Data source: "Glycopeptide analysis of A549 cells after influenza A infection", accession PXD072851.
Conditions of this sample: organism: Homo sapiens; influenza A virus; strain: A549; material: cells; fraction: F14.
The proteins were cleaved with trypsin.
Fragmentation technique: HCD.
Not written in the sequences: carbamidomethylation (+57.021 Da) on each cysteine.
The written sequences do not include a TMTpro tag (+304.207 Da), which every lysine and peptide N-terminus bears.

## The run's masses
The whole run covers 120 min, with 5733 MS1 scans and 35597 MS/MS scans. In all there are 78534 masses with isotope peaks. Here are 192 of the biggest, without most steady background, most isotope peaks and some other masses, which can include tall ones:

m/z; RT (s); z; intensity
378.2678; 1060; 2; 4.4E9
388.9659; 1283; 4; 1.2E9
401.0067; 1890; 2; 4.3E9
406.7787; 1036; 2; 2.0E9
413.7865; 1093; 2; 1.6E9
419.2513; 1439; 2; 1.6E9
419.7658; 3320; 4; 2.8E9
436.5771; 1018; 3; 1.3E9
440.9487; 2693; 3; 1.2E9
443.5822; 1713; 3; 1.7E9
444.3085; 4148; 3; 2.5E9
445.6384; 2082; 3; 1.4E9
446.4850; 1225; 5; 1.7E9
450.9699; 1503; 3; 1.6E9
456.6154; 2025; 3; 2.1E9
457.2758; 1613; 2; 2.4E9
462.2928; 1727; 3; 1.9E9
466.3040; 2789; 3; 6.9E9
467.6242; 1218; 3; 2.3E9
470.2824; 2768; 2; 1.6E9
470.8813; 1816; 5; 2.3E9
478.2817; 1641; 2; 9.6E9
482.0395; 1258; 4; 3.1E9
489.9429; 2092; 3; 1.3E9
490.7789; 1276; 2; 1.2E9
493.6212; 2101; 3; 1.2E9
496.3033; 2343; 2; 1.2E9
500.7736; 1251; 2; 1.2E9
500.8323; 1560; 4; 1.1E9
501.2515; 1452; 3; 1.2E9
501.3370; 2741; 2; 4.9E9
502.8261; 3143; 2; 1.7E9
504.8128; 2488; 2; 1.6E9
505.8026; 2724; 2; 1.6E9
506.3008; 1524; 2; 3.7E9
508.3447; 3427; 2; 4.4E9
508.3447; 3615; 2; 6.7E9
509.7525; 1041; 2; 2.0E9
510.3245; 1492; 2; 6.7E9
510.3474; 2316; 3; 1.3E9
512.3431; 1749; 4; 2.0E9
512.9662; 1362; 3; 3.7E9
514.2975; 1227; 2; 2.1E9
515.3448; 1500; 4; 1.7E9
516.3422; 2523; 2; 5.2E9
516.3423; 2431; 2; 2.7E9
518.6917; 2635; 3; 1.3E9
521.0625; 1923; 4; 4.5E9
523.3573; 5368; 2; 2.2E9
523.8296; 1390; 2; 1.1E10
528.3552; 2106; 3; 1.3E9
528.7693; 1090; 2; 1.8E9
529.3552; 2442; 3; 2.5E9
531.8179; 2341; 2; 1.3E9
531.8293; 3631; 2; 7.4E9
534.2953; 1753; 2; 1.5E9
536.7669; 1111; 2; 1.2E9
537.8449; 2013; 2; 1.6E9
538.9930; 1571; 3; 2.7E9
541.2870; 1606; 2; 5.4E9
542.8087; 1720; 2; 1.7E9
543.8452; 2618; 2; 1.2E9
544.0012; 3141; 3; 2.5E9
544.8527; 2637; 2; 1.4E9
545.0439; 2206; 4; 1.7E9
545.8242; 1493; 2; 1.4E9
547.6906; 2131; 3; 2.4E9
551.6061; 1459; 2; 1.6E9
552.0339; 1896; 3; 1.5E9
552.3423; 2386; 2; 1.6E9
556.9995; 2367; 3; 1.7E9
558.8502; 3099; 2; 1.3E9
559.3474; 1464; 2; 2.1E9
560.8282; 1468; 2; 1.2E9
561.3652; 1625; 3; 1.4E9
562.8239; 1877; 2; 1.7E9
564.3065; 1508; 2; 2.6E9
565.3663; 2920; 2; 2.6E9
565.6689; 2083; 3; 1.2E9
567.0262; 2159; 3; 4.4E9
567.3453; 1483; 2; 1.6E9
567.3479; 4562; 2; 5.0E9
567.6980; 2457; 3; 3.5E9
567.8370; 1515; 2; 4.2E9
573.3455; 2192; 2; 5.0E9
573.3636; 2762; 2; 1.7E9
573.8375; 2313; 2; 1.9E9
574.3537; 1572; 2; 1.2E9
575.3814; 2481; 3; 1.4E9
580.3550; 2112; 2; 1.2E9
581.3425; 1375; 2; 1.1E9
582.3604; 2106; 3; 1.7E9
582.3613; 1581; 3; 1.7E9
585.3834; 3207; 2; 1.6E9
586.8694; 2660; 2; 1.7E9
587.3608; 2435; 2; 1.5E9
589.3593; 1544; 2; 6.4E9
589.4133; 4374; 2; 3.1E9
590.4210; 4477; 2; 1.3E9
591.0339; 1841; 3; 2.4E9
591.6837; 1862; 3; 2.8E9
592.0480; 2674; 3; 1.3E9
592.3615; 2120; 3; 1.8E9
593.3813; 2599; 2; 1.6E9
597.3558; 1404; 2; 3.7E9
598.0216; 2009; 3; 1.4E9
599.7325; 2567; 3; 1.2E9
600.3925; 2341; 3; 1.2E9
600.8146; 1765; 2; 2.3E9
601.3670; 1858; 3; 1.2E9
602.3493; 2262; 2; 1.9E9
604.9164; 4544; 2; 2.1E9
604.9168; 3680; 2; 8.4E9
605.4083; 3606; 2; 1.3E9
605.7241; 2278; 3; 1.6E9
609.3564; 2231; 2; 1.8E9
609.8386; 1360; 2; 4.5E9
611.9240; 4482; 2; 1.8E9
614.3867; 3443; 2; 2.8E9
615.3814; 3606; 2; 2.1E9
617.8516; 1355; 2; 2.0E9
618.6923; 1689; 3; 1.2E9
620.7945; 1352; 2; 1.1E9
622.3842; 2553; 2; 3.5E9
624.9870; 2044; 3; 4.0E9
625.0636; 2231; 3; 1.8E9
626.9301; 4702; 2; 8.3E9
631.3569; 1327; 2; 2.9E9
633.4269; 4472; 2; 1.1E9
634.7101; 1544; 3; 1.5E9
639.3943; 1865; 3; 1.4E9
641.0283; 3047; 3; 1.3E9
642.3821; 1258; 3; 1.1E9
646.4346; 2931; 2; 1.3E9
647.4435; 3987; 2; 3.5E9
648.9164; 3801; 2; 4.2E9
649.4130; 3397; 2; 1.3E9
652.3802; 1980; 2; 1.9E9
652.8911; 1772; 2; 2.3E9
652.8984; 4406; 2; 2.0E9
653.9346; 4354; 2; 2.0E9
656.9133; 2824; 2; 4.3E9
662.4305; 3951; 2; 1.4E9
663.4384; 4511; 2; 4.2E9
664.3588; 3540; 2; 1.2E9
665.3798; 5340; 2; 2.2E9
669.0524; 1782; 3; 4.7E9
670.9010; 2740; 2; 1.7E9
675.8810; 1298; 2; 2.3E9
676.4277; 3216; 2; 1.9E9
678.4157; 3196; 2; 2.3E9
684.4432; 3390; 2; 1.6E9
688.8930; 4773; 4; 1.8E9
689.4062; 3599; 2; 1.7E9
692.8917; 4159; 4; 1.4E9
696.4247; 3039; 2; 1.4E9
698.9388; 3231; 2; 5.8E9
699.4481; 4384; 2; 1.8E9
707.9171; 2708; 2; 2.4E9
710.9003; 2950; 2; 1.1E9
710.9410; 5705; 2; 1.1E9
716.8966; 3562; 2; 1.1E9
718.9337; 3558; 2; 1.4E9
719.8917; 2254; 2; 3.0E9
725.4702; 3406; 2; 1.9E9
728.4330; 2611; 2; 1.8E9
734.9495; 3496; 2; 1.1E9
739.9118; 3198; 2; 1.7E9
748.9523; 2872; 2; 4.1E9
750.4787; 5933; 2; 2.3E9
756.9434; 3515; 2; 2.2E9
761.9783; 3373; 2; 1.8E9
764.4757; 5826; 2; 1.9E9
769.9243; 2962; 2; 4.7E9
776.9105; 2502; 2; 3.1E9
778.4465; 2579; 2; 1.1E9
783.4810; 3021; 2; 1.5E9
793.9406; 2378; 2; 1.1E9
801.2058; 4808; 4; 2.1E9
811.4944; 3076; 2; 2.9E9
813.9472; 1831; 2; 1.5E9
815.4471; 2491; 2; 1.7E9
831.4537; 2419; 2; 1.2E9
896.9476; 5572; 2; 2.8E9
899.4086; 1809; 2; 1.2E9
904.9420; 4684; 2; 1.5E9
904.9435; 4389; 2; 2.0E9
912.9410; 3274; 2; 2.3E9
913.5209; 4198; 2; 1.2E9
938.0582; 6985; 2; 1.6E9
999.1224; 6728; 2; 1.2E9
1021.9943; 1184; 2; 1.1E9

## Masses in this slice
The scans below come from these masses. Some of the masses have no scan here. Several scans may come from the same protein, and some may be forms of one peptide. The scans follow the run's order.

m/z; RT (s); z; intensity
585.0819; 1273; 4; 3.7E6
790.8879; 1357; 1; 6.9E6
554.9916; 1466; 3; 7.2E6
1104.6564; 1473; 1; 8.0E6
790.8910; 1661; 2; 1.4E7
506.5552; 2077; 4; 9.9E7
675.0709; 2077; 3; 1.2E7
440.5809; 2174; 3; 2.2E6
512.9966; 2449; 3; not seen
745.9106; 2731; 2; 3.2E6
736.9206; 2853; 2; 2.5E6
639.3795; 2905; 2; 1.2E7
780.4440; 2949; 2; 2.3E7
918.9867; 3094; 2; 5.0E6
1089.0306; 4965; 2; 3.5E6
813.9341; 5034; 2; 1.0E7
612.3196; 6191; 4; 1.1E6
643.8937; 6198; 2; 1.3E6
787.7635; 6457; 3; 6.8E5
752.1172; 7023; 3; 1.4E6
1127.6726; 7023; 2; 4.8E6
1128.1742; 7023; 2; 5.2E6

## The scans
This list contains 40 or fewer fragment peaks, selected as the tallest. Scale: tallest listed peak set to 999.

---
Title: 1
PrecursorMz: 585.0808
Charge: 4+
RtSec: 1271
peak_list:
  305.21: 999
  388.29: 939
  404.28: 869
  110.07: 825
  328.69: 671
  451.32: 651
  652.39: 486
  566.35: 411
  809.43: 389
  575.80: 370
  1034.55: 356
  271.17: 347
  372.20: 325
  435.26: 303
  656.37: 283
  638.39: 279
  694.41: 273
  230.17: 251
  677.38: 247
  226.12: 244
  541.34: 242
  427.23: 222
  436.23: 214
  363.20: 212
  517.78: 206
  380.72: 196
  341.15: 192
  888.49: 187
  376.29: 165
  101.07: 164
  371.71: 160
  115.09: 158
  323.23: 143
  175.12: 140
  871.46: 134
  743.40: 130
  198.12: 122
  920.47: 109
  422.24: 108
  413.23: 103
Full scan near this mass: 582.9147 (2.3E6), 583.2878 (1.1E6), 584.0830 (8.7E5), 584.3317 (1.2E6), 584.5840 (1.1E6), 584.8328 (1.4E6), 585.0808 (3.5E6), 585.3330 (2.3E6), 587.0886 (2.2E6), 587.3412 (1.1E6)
Explained peaks: [(451.32, "y1"), (566.35, "y2"), (694.41, "y3"), (809.43, "y4"), (1034.55, "y6"), (517.78, "y6++"), (404.28, "b1"), (541.34, "b2"), (271.17, "b2++"), (656.37, "b3"), (328.69, "b3++"), (743.40, "b4"), (372.20, "b4++"), (871.46, "b5"), (436.23, "b5++"), (652.39, "b6++"), (435.26, "b6+++"), (677.38, "y3-NH3"), (920.47, "y5-NH3"), (363.20, "b4-H2O++"), (427.23, "b5-H2O++"), (376.29, "a1"), (198.12, "internal PQ-CO"), (226.12, "internal PQ"), (341.15, "internal PQD"), (101.07, "imm(Q)"), (110.07, "imm(H)"), (305.21, "intact tag")]
Assignment: VHDSQKPQDQDK, probability 0.99

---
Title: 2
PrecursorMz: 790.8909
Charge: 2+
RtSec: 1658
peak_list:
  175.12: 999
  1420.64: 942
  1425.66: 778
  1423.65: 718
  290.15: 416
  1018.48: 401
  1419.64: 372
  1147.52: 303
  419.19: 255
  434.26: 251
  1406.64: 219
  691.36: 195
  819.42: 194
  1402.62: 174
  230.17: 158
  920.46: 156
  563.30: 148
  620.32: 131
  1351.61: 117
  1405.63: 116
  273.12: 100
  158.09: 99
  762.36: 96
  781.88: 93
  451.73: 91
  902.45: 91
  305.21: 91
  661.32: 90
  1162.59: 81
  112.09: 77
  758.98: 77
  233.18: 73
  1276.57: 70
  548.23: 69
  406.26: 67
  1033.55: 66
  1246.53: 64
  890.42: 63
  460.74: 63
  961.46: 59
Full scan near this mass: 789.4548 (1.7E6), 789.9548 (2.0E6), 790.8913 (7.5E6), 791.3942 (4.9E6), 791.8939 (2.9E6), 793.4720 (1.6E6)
Explained peaks: [(175.12, "y1"), (290.15, "y2"), (419.19, "y3"), (548.23, "y4"), (661.32, "y5"), (762.36, "y6"), (890.42, "y7"), (961.46, "y8"), (1018.48, "y9"), (1147.52, "y10"), (434.26, "b1"), (563.30, "b2"), (620.32, "b3"), (691.36, "b4"), (819.42, "b5"), (920.46, "b6"), (1033.55, "b7"), (1162.59, "b8"), (158.09, "y1-NH3"), (273.12, "y2-NH3"), (902.45, "b6-H2O"), (406.26, "a1"), (781.88, "precursor-H2O++"), (112.09, "imm(R-NH3)"), (305.21, "intact tag")]
Assignment: EEGAQTLEEDR, probability 0.99

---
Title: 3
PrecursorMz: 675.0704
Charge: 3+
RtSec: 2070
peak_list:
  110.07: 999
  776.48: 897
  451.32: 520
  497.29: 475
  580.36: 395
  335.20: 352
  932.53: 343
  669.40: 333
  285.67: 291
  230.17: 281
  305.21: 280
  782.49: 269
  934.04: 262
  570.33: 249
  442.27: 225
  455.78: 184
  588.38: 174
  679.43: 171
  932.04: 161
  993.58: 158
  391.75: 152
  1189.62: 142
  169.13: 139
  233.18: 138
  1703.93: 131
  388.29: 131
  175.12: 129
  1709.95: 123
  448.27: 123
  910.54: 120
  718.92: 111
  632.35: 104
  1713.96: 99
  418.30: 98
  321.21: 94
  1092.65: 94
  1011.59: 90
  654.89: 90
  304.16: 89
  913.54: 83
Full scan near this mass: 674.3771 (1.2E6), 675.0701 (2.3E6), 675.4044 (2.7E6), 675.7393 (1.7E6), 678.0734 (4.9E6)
Explained peaks: [(451.32, "y1"), (580.36, "y2"), (679.43, "y3"), (776.48, "y4"), (913.54, "y5"), (442.27, "b1"), (570.33, "b2"), (285.67, "b2++"), (669.40, "b3"), (335.20, "b3++"), (782.49, "b4"), (391.75, "b4++"), (910.54, "b5"), (455.78, "b5++"), (1011.59, "b6"), (448.27, "y5-H2O++"), (993.58, "b6-H2O"), (497.29, "b6-H2O++"), (1092.65, "b7-H2O"), (110.07, "imm(H)"), (305.21, "intact tag")]
Assignment: HQVIQTVHPVEK, probability 0.99

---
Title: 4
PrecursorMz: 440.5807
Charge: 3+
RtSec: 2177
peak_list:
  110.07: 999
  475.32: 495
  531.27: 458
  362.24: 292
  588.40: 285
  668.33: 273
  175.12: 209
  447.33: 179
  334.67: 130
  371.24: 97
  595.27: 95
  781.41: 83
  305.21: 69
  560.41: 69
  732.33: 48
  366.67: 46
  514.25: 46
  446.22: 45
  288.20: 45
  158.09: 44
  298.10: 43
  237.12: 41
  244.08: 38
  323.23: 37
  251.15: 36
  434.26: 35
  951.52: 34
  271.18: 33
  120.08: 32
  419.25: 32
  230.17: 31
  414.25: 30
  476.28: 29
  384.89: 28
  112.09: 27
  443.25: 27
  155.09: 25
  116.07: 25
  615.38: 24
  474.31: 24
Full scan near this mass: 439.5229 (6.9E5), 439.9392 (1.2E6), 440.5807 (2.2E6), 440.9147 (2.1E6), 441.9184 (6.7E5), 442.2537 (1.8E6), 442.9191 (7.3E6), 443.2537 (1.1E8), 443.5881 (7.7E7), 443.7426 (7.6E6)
Explained peaks: [(175.12, "y1"), (288.20, "y2"), (595.27, "y4"), (732.33, "y5"), (366.67, "y5++"), (362.24, "b1"), (475.32, "b2"), (588.40, "b3"), (443.25, "b5++"), (158.09, "y1-NH3"), (271.18, "y2-NH3"), (371.24, "y3-CH4SO"), (531.27, "y4-CH4SO"), (668.33, "y5-CH4SO"), (334.67, "y5-CH4SO++"), (781.41, "y6-CH4SO"), (447.33, "a2"), (560.41, "a3"), (419.25, "precursor-CH4SO+++"), (251.15, "internal LH"), (298.10, "internal HC"), (110.07, "imm(H)"), (112.09, "imm(R-NH3)"), (305.21, "intact tag")]
Assignment: GLLHCM(ox)IR, probability 0.99

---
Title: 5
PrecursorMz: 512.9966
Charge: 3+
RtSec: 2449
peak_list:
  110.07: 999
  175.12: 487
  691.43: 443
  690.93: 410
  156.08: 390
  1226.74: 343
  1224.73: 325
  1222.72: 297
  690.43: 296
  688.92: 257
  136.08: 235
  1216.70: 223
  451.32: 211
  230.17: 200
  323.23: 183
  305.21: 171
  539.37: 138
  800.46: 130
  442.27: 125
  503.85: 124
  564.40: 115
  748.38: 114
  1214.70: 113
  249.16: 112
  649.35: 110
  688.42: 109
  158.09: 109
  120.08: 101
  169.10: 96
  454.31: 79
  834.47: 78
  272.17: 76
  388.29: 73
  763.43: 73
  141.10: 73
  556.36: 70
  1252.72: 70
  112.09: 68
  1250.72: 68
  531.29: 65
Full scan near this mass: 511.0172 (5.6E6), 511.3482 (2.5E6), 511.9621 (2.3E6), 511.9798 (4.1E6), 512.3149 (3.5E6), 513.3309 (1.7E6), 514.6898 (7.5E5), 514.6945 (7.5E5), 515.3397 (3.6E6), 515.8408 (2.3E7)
Explained peaks: [(175.12, "y1"), (531.29, "y5"), (800.46, "y8"), (454.31, "b3++"), (503.85, "b4++"), (539.37, "b5++"), (158.09, "y1-NH3"), (112.09, "imm(R-NH3)"), (305.21, "intact tag")]
Assignment: KGLVAVGER, probability 0.90

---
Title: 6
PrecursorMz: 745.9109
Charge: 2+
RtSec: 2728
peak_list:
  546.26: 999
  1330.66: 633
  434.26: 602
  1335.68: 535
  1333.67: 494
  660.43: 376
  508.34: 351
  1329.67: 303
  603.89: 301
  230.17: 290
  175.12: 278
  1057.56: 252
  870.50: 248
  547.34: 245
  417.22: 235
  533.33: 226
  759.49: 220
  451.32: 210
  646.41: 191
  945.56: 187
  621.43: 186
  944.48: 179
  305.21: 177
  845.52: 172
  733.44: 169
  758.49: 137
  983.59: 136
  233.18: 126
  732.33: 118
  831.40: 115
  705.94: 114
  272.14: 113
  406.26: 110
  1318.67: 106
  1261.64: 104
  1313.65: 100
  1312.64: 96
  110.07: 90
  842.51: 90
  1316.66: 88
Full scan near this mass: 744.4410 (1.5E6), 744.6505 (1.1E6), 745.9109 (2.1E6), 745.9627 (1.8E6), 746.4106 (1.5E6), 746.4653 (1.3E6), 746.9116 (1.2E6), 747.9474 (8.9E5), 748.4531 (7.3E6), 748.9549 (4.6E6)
Explained peaks: [(175.12, "y1"), (417.22, "y3"), (546.26, "y4"), (732.33, "y6"), (831.40, "y7"), (944.48, "y8"), (1057.56, "y9"), (434.26, "b1"), (547.34, "b2"), (660.43, "b3"), (759.49, "b4"), (945.56, "b6"), (272.14, "y2-NH3"), (406.26, "a1"), (305.21, "intact tag")]
Assignment: EILVADEQNR, probability 0.99

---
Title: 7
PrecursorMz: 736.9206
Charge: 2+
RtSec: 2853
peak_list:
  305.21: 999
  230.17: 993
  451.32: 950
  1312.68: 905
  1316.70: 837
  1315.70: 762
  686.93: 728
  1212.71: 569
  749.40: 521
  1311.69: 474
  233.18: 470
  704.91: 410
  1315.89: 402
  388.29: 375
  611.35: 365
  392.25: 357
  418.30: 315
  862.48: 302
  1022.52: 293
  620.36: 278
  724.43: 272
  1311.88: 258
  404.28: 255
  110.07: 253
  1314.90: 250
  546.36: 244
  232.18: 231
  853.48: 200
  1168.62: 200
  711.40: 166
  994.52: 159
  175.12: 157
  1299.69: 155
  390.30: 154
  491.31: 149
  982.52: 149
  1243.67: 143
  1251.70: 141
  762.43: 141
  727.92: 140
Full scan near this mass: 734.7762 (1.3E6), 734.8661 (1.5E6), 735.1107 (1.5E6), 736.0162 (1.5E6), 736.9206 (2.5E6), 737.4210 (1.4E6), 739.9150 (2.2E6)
Explained peaks: [(451.32, "y1"), (711.40, "y3"), (418.30, "b1"), (546.36, "b2"), (762.43, "b4"), (1022.52, "b6"), (390.30, "a1"), (994.52, "a6"), (727.92, "precursor-H2O++"), (305.21, "intact tag")]
Assignment: LQSEMEK, probability 0.75

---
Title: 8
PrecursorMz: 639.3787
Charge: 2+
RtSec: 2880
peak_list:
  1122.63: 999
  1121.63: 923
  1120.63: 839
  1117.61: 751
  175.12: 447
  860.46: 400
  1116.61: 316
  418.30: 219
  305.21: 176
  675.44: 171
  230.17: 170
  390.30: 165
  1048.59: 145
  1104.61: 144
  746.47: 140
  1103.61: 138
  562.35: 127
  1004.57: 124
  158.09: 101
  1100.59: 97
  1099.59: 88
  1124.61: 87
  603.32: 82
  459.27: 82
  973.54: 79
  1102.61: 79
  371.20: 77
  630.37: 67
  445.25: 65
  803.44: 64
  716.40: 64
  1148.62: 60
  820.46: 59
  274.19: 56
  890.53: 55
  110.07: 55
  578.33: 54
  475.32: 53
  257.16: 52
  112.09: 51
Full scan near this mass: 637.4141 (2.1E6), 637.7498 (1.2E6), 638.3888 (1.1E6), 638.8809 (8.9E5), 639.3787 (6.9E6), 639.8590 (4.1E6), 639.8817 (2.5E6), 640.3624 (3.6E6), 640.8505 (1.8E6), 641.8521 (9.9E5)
Explained peaks: [(175.12, "y1"), (274.19, "y2"), (445.25, "y4"), (603.32, "y6"), (716.40, "y7"), (803.44, "y8"), (860.46, "y9"), (418.30, "b1"), (475.32, "b2"), (562.35, "b3"), (675.44, "b4"), (746.47, "b5"), (890.53, "b7"), (1004.57, "b8"), (158.09, "y1-NH3"), (257.16, "y2-NH3"), (371.20, "y3-NH3"), (390.30, "a1"), (630.37, "precursor-H2O++"), (112.09, "imm(R-NH3)"), (305.21, "intact tag")]
Assignment: IGSLASGNVR, probability 0.99

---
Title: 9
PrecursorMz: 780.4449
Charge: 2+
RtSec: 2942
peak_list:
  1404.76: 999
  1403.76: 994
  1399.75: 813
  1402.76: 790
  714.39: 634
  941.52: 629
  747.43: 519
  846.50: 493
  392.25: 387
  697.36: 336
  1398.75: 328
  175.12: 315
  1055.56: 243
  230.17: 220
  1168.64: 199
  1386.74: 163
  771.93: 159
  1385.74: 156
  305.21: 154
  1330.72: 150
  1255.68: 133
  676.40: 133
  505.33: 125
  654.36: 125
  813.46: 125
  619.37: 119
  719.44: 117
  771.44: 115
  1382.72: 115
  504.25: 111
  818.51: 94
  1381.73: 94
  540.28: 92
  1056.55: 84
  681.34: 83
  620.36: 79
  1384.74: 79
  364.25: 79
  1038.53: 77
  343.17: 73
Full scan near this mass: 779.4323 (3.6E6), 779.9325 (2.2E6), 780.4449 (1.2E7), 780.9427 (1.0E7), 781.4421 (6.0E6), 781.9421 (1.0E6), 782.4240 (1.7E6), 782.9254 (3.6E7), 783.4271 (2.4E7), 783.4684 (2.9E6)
Explained peaks: [(175.12, "y1"), (504.25, "y5"), (714.39, "y7"), (813.46, "y8"), (941.52, "y10"), (1055.56, "y11"), (1168.64, "y12"), (392.25, "b1"), (505.33, "b2"), (619.37, "b3"), (676.40, "b4"), (747.43, "b5"), (846.50, "b6"), (343.17, "y3-NH3"), (697.36, "y7-NH3"), (1038.53, "y11-NH3"), (364.25, "a1"), (719.44, "a5"), (818.51, "a6"), (771.44, "precursor-H2O++"), (771.93, "precursor-NH3++"), (540.28, "internal PLGSNA"), (305.21, "intact tag")]
Assignment: SLNGAVPLGSNAR, probability 0.99

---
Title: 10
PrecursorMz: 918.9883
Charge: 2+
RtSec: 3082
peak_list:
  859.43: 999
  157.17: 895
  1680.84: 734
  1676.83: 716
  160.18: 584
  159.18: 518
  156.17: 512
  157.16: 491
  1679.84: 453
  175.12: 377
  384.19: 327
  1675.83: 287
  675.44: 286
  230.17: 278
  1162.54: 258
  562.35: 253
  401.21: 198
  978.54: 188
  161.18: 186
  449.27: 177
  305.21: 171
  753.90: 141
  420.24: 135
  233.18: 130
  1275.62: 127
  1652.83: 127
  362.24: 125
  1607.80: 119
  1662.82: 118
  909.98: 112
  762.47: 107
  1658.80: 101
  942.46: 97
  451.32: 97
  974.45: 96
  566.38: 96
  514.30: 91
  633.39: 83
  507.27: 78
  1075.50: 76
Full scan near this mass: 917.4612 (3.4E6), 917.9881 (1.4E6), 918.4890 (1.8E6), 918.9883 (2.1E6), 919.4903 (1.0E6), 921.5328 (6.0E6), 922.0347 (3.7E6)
Explained peaks: [(175.12, "y1"), (401.21, "y3"), (514.30, "y4"), (859.43, "y8"), (974.45, "y9"), (1075.50, "y10"), (1162.54, "y11"), (1275.62, "y12"), (362.24, "b1"), (449.27, "b2"), (562.35, "b3"), (675.44, "b4"), (762.47, "b5"), (978.54, "b7"), (384.19, "y3-NH3"), (909.98, "precursor-H2O++"), (305.21, "intact tag")]
Assignment: GSLISTDSGNSLPER, probability 0.99

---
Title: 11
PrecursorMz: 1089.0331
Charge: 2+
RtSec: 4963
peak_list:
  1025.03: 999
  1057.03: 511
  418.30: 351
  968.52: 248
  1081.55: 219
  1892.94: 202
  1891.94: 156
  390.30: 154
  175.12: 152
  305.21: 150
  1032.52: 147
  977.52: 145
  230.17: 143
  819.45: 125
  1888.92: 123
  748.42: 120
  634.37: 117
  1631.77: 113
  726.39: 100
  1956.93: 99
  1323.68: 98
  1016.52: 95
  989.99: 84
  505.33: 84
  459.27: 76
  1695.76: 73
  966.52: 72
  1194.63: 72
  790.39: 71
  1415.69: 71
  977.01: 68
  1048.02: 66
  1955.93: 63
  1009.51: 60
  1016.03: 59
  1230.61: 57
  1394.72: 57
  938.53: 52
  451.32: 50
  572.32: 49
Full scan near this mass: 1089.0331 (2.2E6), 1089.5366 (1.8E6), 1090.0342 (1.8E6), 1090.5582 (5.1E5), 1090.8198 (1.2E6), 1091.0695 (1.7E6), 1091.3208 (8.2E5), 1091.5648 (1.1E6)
Explained peaks: [(175.12, "y1"), (418.30, "b1"), (505.33, "b2"), (634.37, "b3"), (748.42, "b4"), (819.45, "b5"), (966.52, "b6"), (1081.55, "b7"), (1194.63, "b8"), (1323.68, "b9"), (1394.72, "b10"), (572.32, "y5-CH4SO"), (790.39, "y7-CH4SO"), (1032.52, "y9-CH4SO"), (1695.76, "y15-CH4SO"), (390.30, "a1"), (938.53, "a6"), (1057.03, "precursor-CH4SO++"), (305.21, "intact tag")]
Assignment: LSENAFDLEAM(ox)SM(ox)LNR, probability 0.99

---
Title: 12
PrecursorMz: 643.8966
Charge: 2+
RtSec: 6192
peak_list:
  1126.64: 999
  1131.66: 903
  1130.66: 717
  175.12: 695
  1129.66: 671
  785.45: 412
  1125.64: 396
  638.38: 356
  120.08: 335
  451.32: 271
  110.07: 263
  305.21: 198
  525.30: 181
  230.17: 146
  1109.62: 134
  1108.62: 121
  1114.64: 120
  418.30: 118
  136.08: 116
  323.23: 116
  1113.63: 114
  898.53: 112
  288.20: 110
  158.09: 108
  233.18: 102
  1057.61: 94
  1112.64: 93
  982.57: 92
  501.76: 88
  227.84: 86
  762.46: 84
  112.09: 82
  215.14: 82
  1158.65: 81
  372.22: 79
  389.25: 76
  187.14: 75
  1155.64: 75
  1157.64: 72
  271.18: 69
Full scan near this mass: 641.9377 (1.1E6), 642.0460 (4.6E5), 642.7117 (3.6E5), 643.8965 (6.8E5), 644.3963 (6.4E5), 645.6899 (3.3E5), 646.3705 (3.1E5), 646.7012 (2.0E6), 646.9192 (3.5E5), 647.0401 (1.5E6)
Explained peaks: [(175.12, "y1"), (288.20, "y2"), (389.25, "y3"), (525.30, "b2"), (638.38, "b3"), (785.45, "b4"), (898.53, "b5"), (158.09, "y1-NH3"), (271.18, "y2-NH3"), (372.22, "y3-NH3"), (112.09, "imm(R-NH3)"), (120.08, "imm(F)"), (136.08, "imm(Y)"), (305.21, "intact tag")]
Assignment: GYIFLTLR, probability 0.99

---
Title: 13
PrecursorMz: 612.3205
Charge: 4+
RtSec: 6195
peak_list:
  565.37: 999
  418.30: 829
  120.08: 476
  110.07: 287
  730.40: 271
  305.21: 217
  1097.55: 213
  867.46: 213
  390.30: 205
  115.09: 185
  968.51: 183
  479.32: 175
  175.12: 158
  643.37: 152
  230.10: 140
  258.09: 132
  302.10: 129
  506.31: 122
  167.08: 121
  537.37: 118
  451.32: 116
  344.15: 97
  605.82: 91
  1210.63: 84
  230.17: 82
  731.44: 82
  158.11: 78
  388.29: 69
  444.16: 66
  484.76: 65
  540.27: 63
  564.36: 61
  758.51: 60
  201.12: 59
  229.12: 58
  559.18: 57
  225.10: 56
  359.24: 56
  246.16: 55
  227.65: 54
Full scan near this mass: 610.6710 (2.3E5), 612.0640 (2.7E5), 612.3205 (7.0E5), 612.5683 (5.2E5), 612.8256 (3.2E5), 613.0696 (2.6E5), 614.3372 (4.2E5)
Explained peaks: [(175.12, "y1"), (246.16, "y2"), (359.24, "y3"), (506.31, "y4"), (643.37, "y5"), (730.40, "y6"), (867.46, "y7"), (968.51, "y8"), (484.76, "y8++"), (1097.55, "y9"), (1210.63, "y10"), (605.82, "y10++"), (418.30, "b1"), (565.37, "b2"), (540.27, "y9-H2O++"), (390.30, "a1"), (537.37, "a2"), (201.12, "internal DL-CO"), (225.10, "internal HS"), (229.12, "internal DL"), (230.10, "internal PC-CO"), (258.09, "internal PC"), (302.10, "internal ADD"), (344.15, "internal DDL"), (444.16, "internal PCAD"), (559.18, "internal PCADD"), (110.07, "imm(H)"), (120.08, "imm(F)"), (305.21, "intact tag")]
Assignment: LFPCADDLLETHSHFLAR, probability 0.99

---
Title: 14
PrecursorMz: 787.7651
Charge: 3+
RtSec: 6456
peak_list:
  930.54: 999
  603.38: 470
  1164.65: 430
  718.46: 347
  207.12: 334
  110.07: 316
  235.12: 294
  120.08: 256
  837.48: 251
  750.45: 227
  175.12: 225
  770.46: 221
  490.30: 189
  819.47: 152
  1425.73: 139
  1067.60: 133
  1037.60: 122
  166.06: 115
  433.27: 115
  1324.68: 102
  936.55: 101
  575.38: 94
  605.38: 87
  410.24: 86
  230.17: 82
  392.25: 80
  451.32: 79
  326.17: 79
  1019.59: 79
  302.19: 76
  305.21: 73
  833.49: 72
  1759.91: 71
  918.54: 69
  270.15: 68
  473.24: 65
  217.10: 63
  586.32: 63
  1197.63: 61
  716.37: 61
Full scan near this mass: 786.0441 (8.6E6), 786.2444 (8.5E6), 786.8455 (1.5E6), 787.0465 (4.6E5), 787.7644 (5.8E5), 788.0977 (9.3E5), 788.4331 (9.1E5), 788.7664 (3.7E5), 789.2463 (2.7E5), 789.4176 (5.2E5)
Explained peaks: [(175.12, "y1"), (605.38, "y5"), (718.46, "y6"), (833.49, "y7"), (930.54, "y8"), (1067.60, "y9"), (1164.65, "y10"), (1324.68, "y11"), (1425.73, "y12"), (433.27, "b1"), (490.30, "b2"), (603.38, "b3"), (750.45, "b4"), (837.48, "b5"), (936.55, "b6"), (1037.60, "b7"), (1197.63, "b8"), (716.37, "b10++"), (819.47, "b5-H2O"), (918.54, "b6-H2O"), (1019.59, "b7-H2O"), (575.38, "a3"), (207.12, "internal PH-CO"), (235.12, "internal PH"), (326.17, "internal PDI"), (473.24, "internal PDIF"), (586.32, "internal PDIFL"), (110.07, "imm(H)"), (120.08, "imm(F)"), (305.21, "intact tag")]
Assignment: QGIFSVTCPHPDIFLVAR, probability 0.99

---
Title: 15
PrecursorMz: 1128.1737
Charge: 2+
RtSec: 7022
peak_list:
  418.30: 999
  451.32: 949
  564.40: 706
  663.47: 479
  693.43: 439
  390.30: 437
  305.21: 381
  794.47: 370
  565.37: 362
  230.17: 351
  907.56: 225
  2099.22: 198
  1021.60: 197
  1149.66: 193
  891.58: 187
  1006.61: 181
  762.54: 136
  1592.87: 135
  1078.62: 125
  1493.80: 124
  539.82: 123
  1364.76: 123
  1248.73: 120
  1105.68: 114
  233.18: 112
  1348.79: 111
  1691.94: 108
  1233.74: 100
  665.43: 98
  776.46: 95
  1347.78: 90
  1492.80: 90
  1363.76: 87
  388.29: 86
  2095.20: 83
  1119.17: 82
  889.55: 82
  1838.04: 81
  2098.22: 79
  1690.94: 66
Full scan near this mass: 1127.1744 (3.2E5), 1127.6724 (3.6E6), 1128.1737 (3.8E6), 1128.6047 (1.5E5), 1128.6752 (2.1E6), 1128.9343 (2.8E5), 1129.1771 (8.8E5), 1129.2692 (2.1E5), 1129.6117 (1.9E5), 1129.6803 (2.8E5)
Explained peaks: [(451.32, "y1"), (564.40, "y2"), (663.47, "y3"), (762.54, "y4"), (891.58, "y5"), (1006.61, "y6"), (1105.68, "y7"), (1233.74, "y9"), (1347.78, "y10"), (418.30, "b1"), (565.37, "b2"), (693.43, "b3"), (794.47, "b4"), (907.56, "b5"), (1021.60, "b6"), (1078.62, "b7"), (1149.66, "b8"), (1248.73, "b9"), (1363.76, "b10"), (1492.80, "b11"), (1690.94, "b13"), (776.46, "b4-H2O"), (889.55, "b5-H2O"), (390.30, "a1"), (665.43, "a3"), (1119.17, "precursor-NH3++"), (305.21, "intact tag"), (1348.79, "y10 13C"), (1364.76, "b10 13C"), (1493.80, "b11 13C"), (1691.94, "b13 13C")]
Assignment: IFQTLNGAVDEVVLK via the M+1 peak, probability 0.99

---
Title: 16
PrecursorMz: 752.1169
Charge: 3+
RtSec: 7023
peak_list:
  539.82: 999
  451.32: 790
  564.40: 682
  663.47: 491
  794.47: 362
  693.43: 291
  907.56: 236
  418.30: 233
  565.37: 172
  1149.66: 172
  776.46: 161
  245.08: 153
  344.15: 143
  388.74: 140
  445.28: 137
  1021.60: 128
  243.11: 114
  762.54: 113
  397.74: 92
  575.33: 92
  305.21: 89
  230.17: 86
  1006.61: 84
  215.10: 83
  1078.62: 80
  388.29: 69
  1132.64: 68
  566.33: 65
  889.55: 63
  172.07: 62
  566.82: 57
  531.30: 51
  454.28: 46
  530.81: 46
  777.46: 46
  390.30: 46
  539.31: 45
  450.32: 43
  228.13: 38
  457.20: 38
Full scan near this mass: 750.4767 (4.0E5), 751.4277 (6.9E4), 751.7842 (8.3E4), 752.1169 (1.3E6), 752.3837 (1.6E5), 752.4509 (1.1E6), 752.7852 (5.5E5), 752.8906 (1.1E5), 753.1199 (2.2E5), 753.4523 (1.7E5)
Explained peaks: [(451.32, "y1"), (564.40, "y2"), (663.47, "y3"), (762.54, "y4"), (1006.61, "y6"), (418.30, "b1"), (565.37, "b2"), (693.43, "b3"), (794.47, "b4"), (907.56, "b5"), (1021.60, "b6"), (1078.62, "b7"), (1149.66, "b8"), (776.46, "b4-H2O"), (889.55, "b5-H2O"), (1132.64, "b8-NH3"), (390.30, "a1"), (172.07, "internal NG"), (215.10, "internal VD"), (228.13, "internal LN"), (243.11, "internal NGA"), (245.08, "internal DE"), (344.15, "internal VDE"), (305.21, "intact tag")]
Assignment: IFQTLNGAVDEVVLK, probability 0.99

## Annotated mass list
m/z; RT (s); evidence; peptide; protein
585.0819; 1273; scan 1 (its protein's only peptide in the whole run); VHDSQKPQDQDK; CMTR1 (rests on one peptide)
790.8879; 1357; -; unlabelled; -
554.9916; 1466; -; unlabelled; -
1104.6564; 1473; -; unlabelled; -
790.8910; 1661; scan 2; EEGAQTLEEDR; TRIM56
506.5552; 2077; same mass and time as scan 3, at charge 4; HQVIQTVHPVEK; ADNP
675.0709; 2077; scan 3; HQVIQTVHPVEK; ADNP
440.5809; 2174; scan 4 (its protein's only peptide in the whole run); GLLHCM(ox)IR; PHKA1 (rests on one peptide)
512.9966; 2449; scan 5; KGLVAVGER; SON
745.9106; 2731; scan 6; EILVADEQNR; TRIM56
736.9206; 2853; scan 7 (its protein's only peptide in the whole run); LQSEMEK (uncertain); PCNT, if the peptide is right (rests on one peptide)
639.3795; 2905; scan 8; IGSLASGNVR; ADNP
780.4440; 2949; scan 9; SLNGAVPLGSNAR; ADNP
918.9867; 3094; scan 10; GSLISTDSGNSLPER; DOCK9
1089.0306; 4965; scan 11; LSENAFDLEAM(ox)SM(ox)LNR; SON
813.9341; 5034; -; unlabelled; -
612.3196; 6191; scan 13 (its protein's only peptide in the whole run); LFPCADDLLETHSHFLAR; ARHGEF18 (rests on one peptide)
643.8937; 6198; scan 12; GYIFLTLR; TRIM56
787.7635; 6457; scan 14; QGIFSVTCPHPDIFLVAR; DOCK9
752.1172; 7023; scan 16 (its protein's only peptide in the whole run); IFQTLNGAVDEVVLK; PLOD2 (rests on one peptide)
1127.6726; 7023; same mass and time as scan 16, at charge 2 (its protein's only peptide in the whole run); IFQTLNGAVDEVVLK; PLOD2 (rests on one peptide)
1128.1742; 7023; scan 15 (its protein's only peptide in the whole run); IFQTLNGAVDEVVLK via the M+1 peak; PLOD2 (rests on one peptide)

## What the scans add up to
- Scans 2, 6 and 12: 3 peptides of E3 ubiquitin-protein ligase TRIM56 (TRIM56, Q9BRZ2). These scans cover residues 429-439, 520-529 and 690-697 of its 755 residues.
- Scans 3, 8 and 9: 3 peptides of Activity-dependent neuroprotector homeobox protein (ADNP, Q9H2P0). These scans cover residues 204-216, 287-296 and 647-658 of its 1102 residues.
- Scans 5 and 11: 2 peptides of Protein SON (SON, P18583). These scans cover residues 2237-2252 and 2344-2352 of its 2426 residues.
- Scans 10 and 14: 2 peptides of Dedicator of cytokinesis protein 9 (DOCK9, Q9BZ29). These scans cover residues 461-478 and 1254-1268 of its 2069 residues.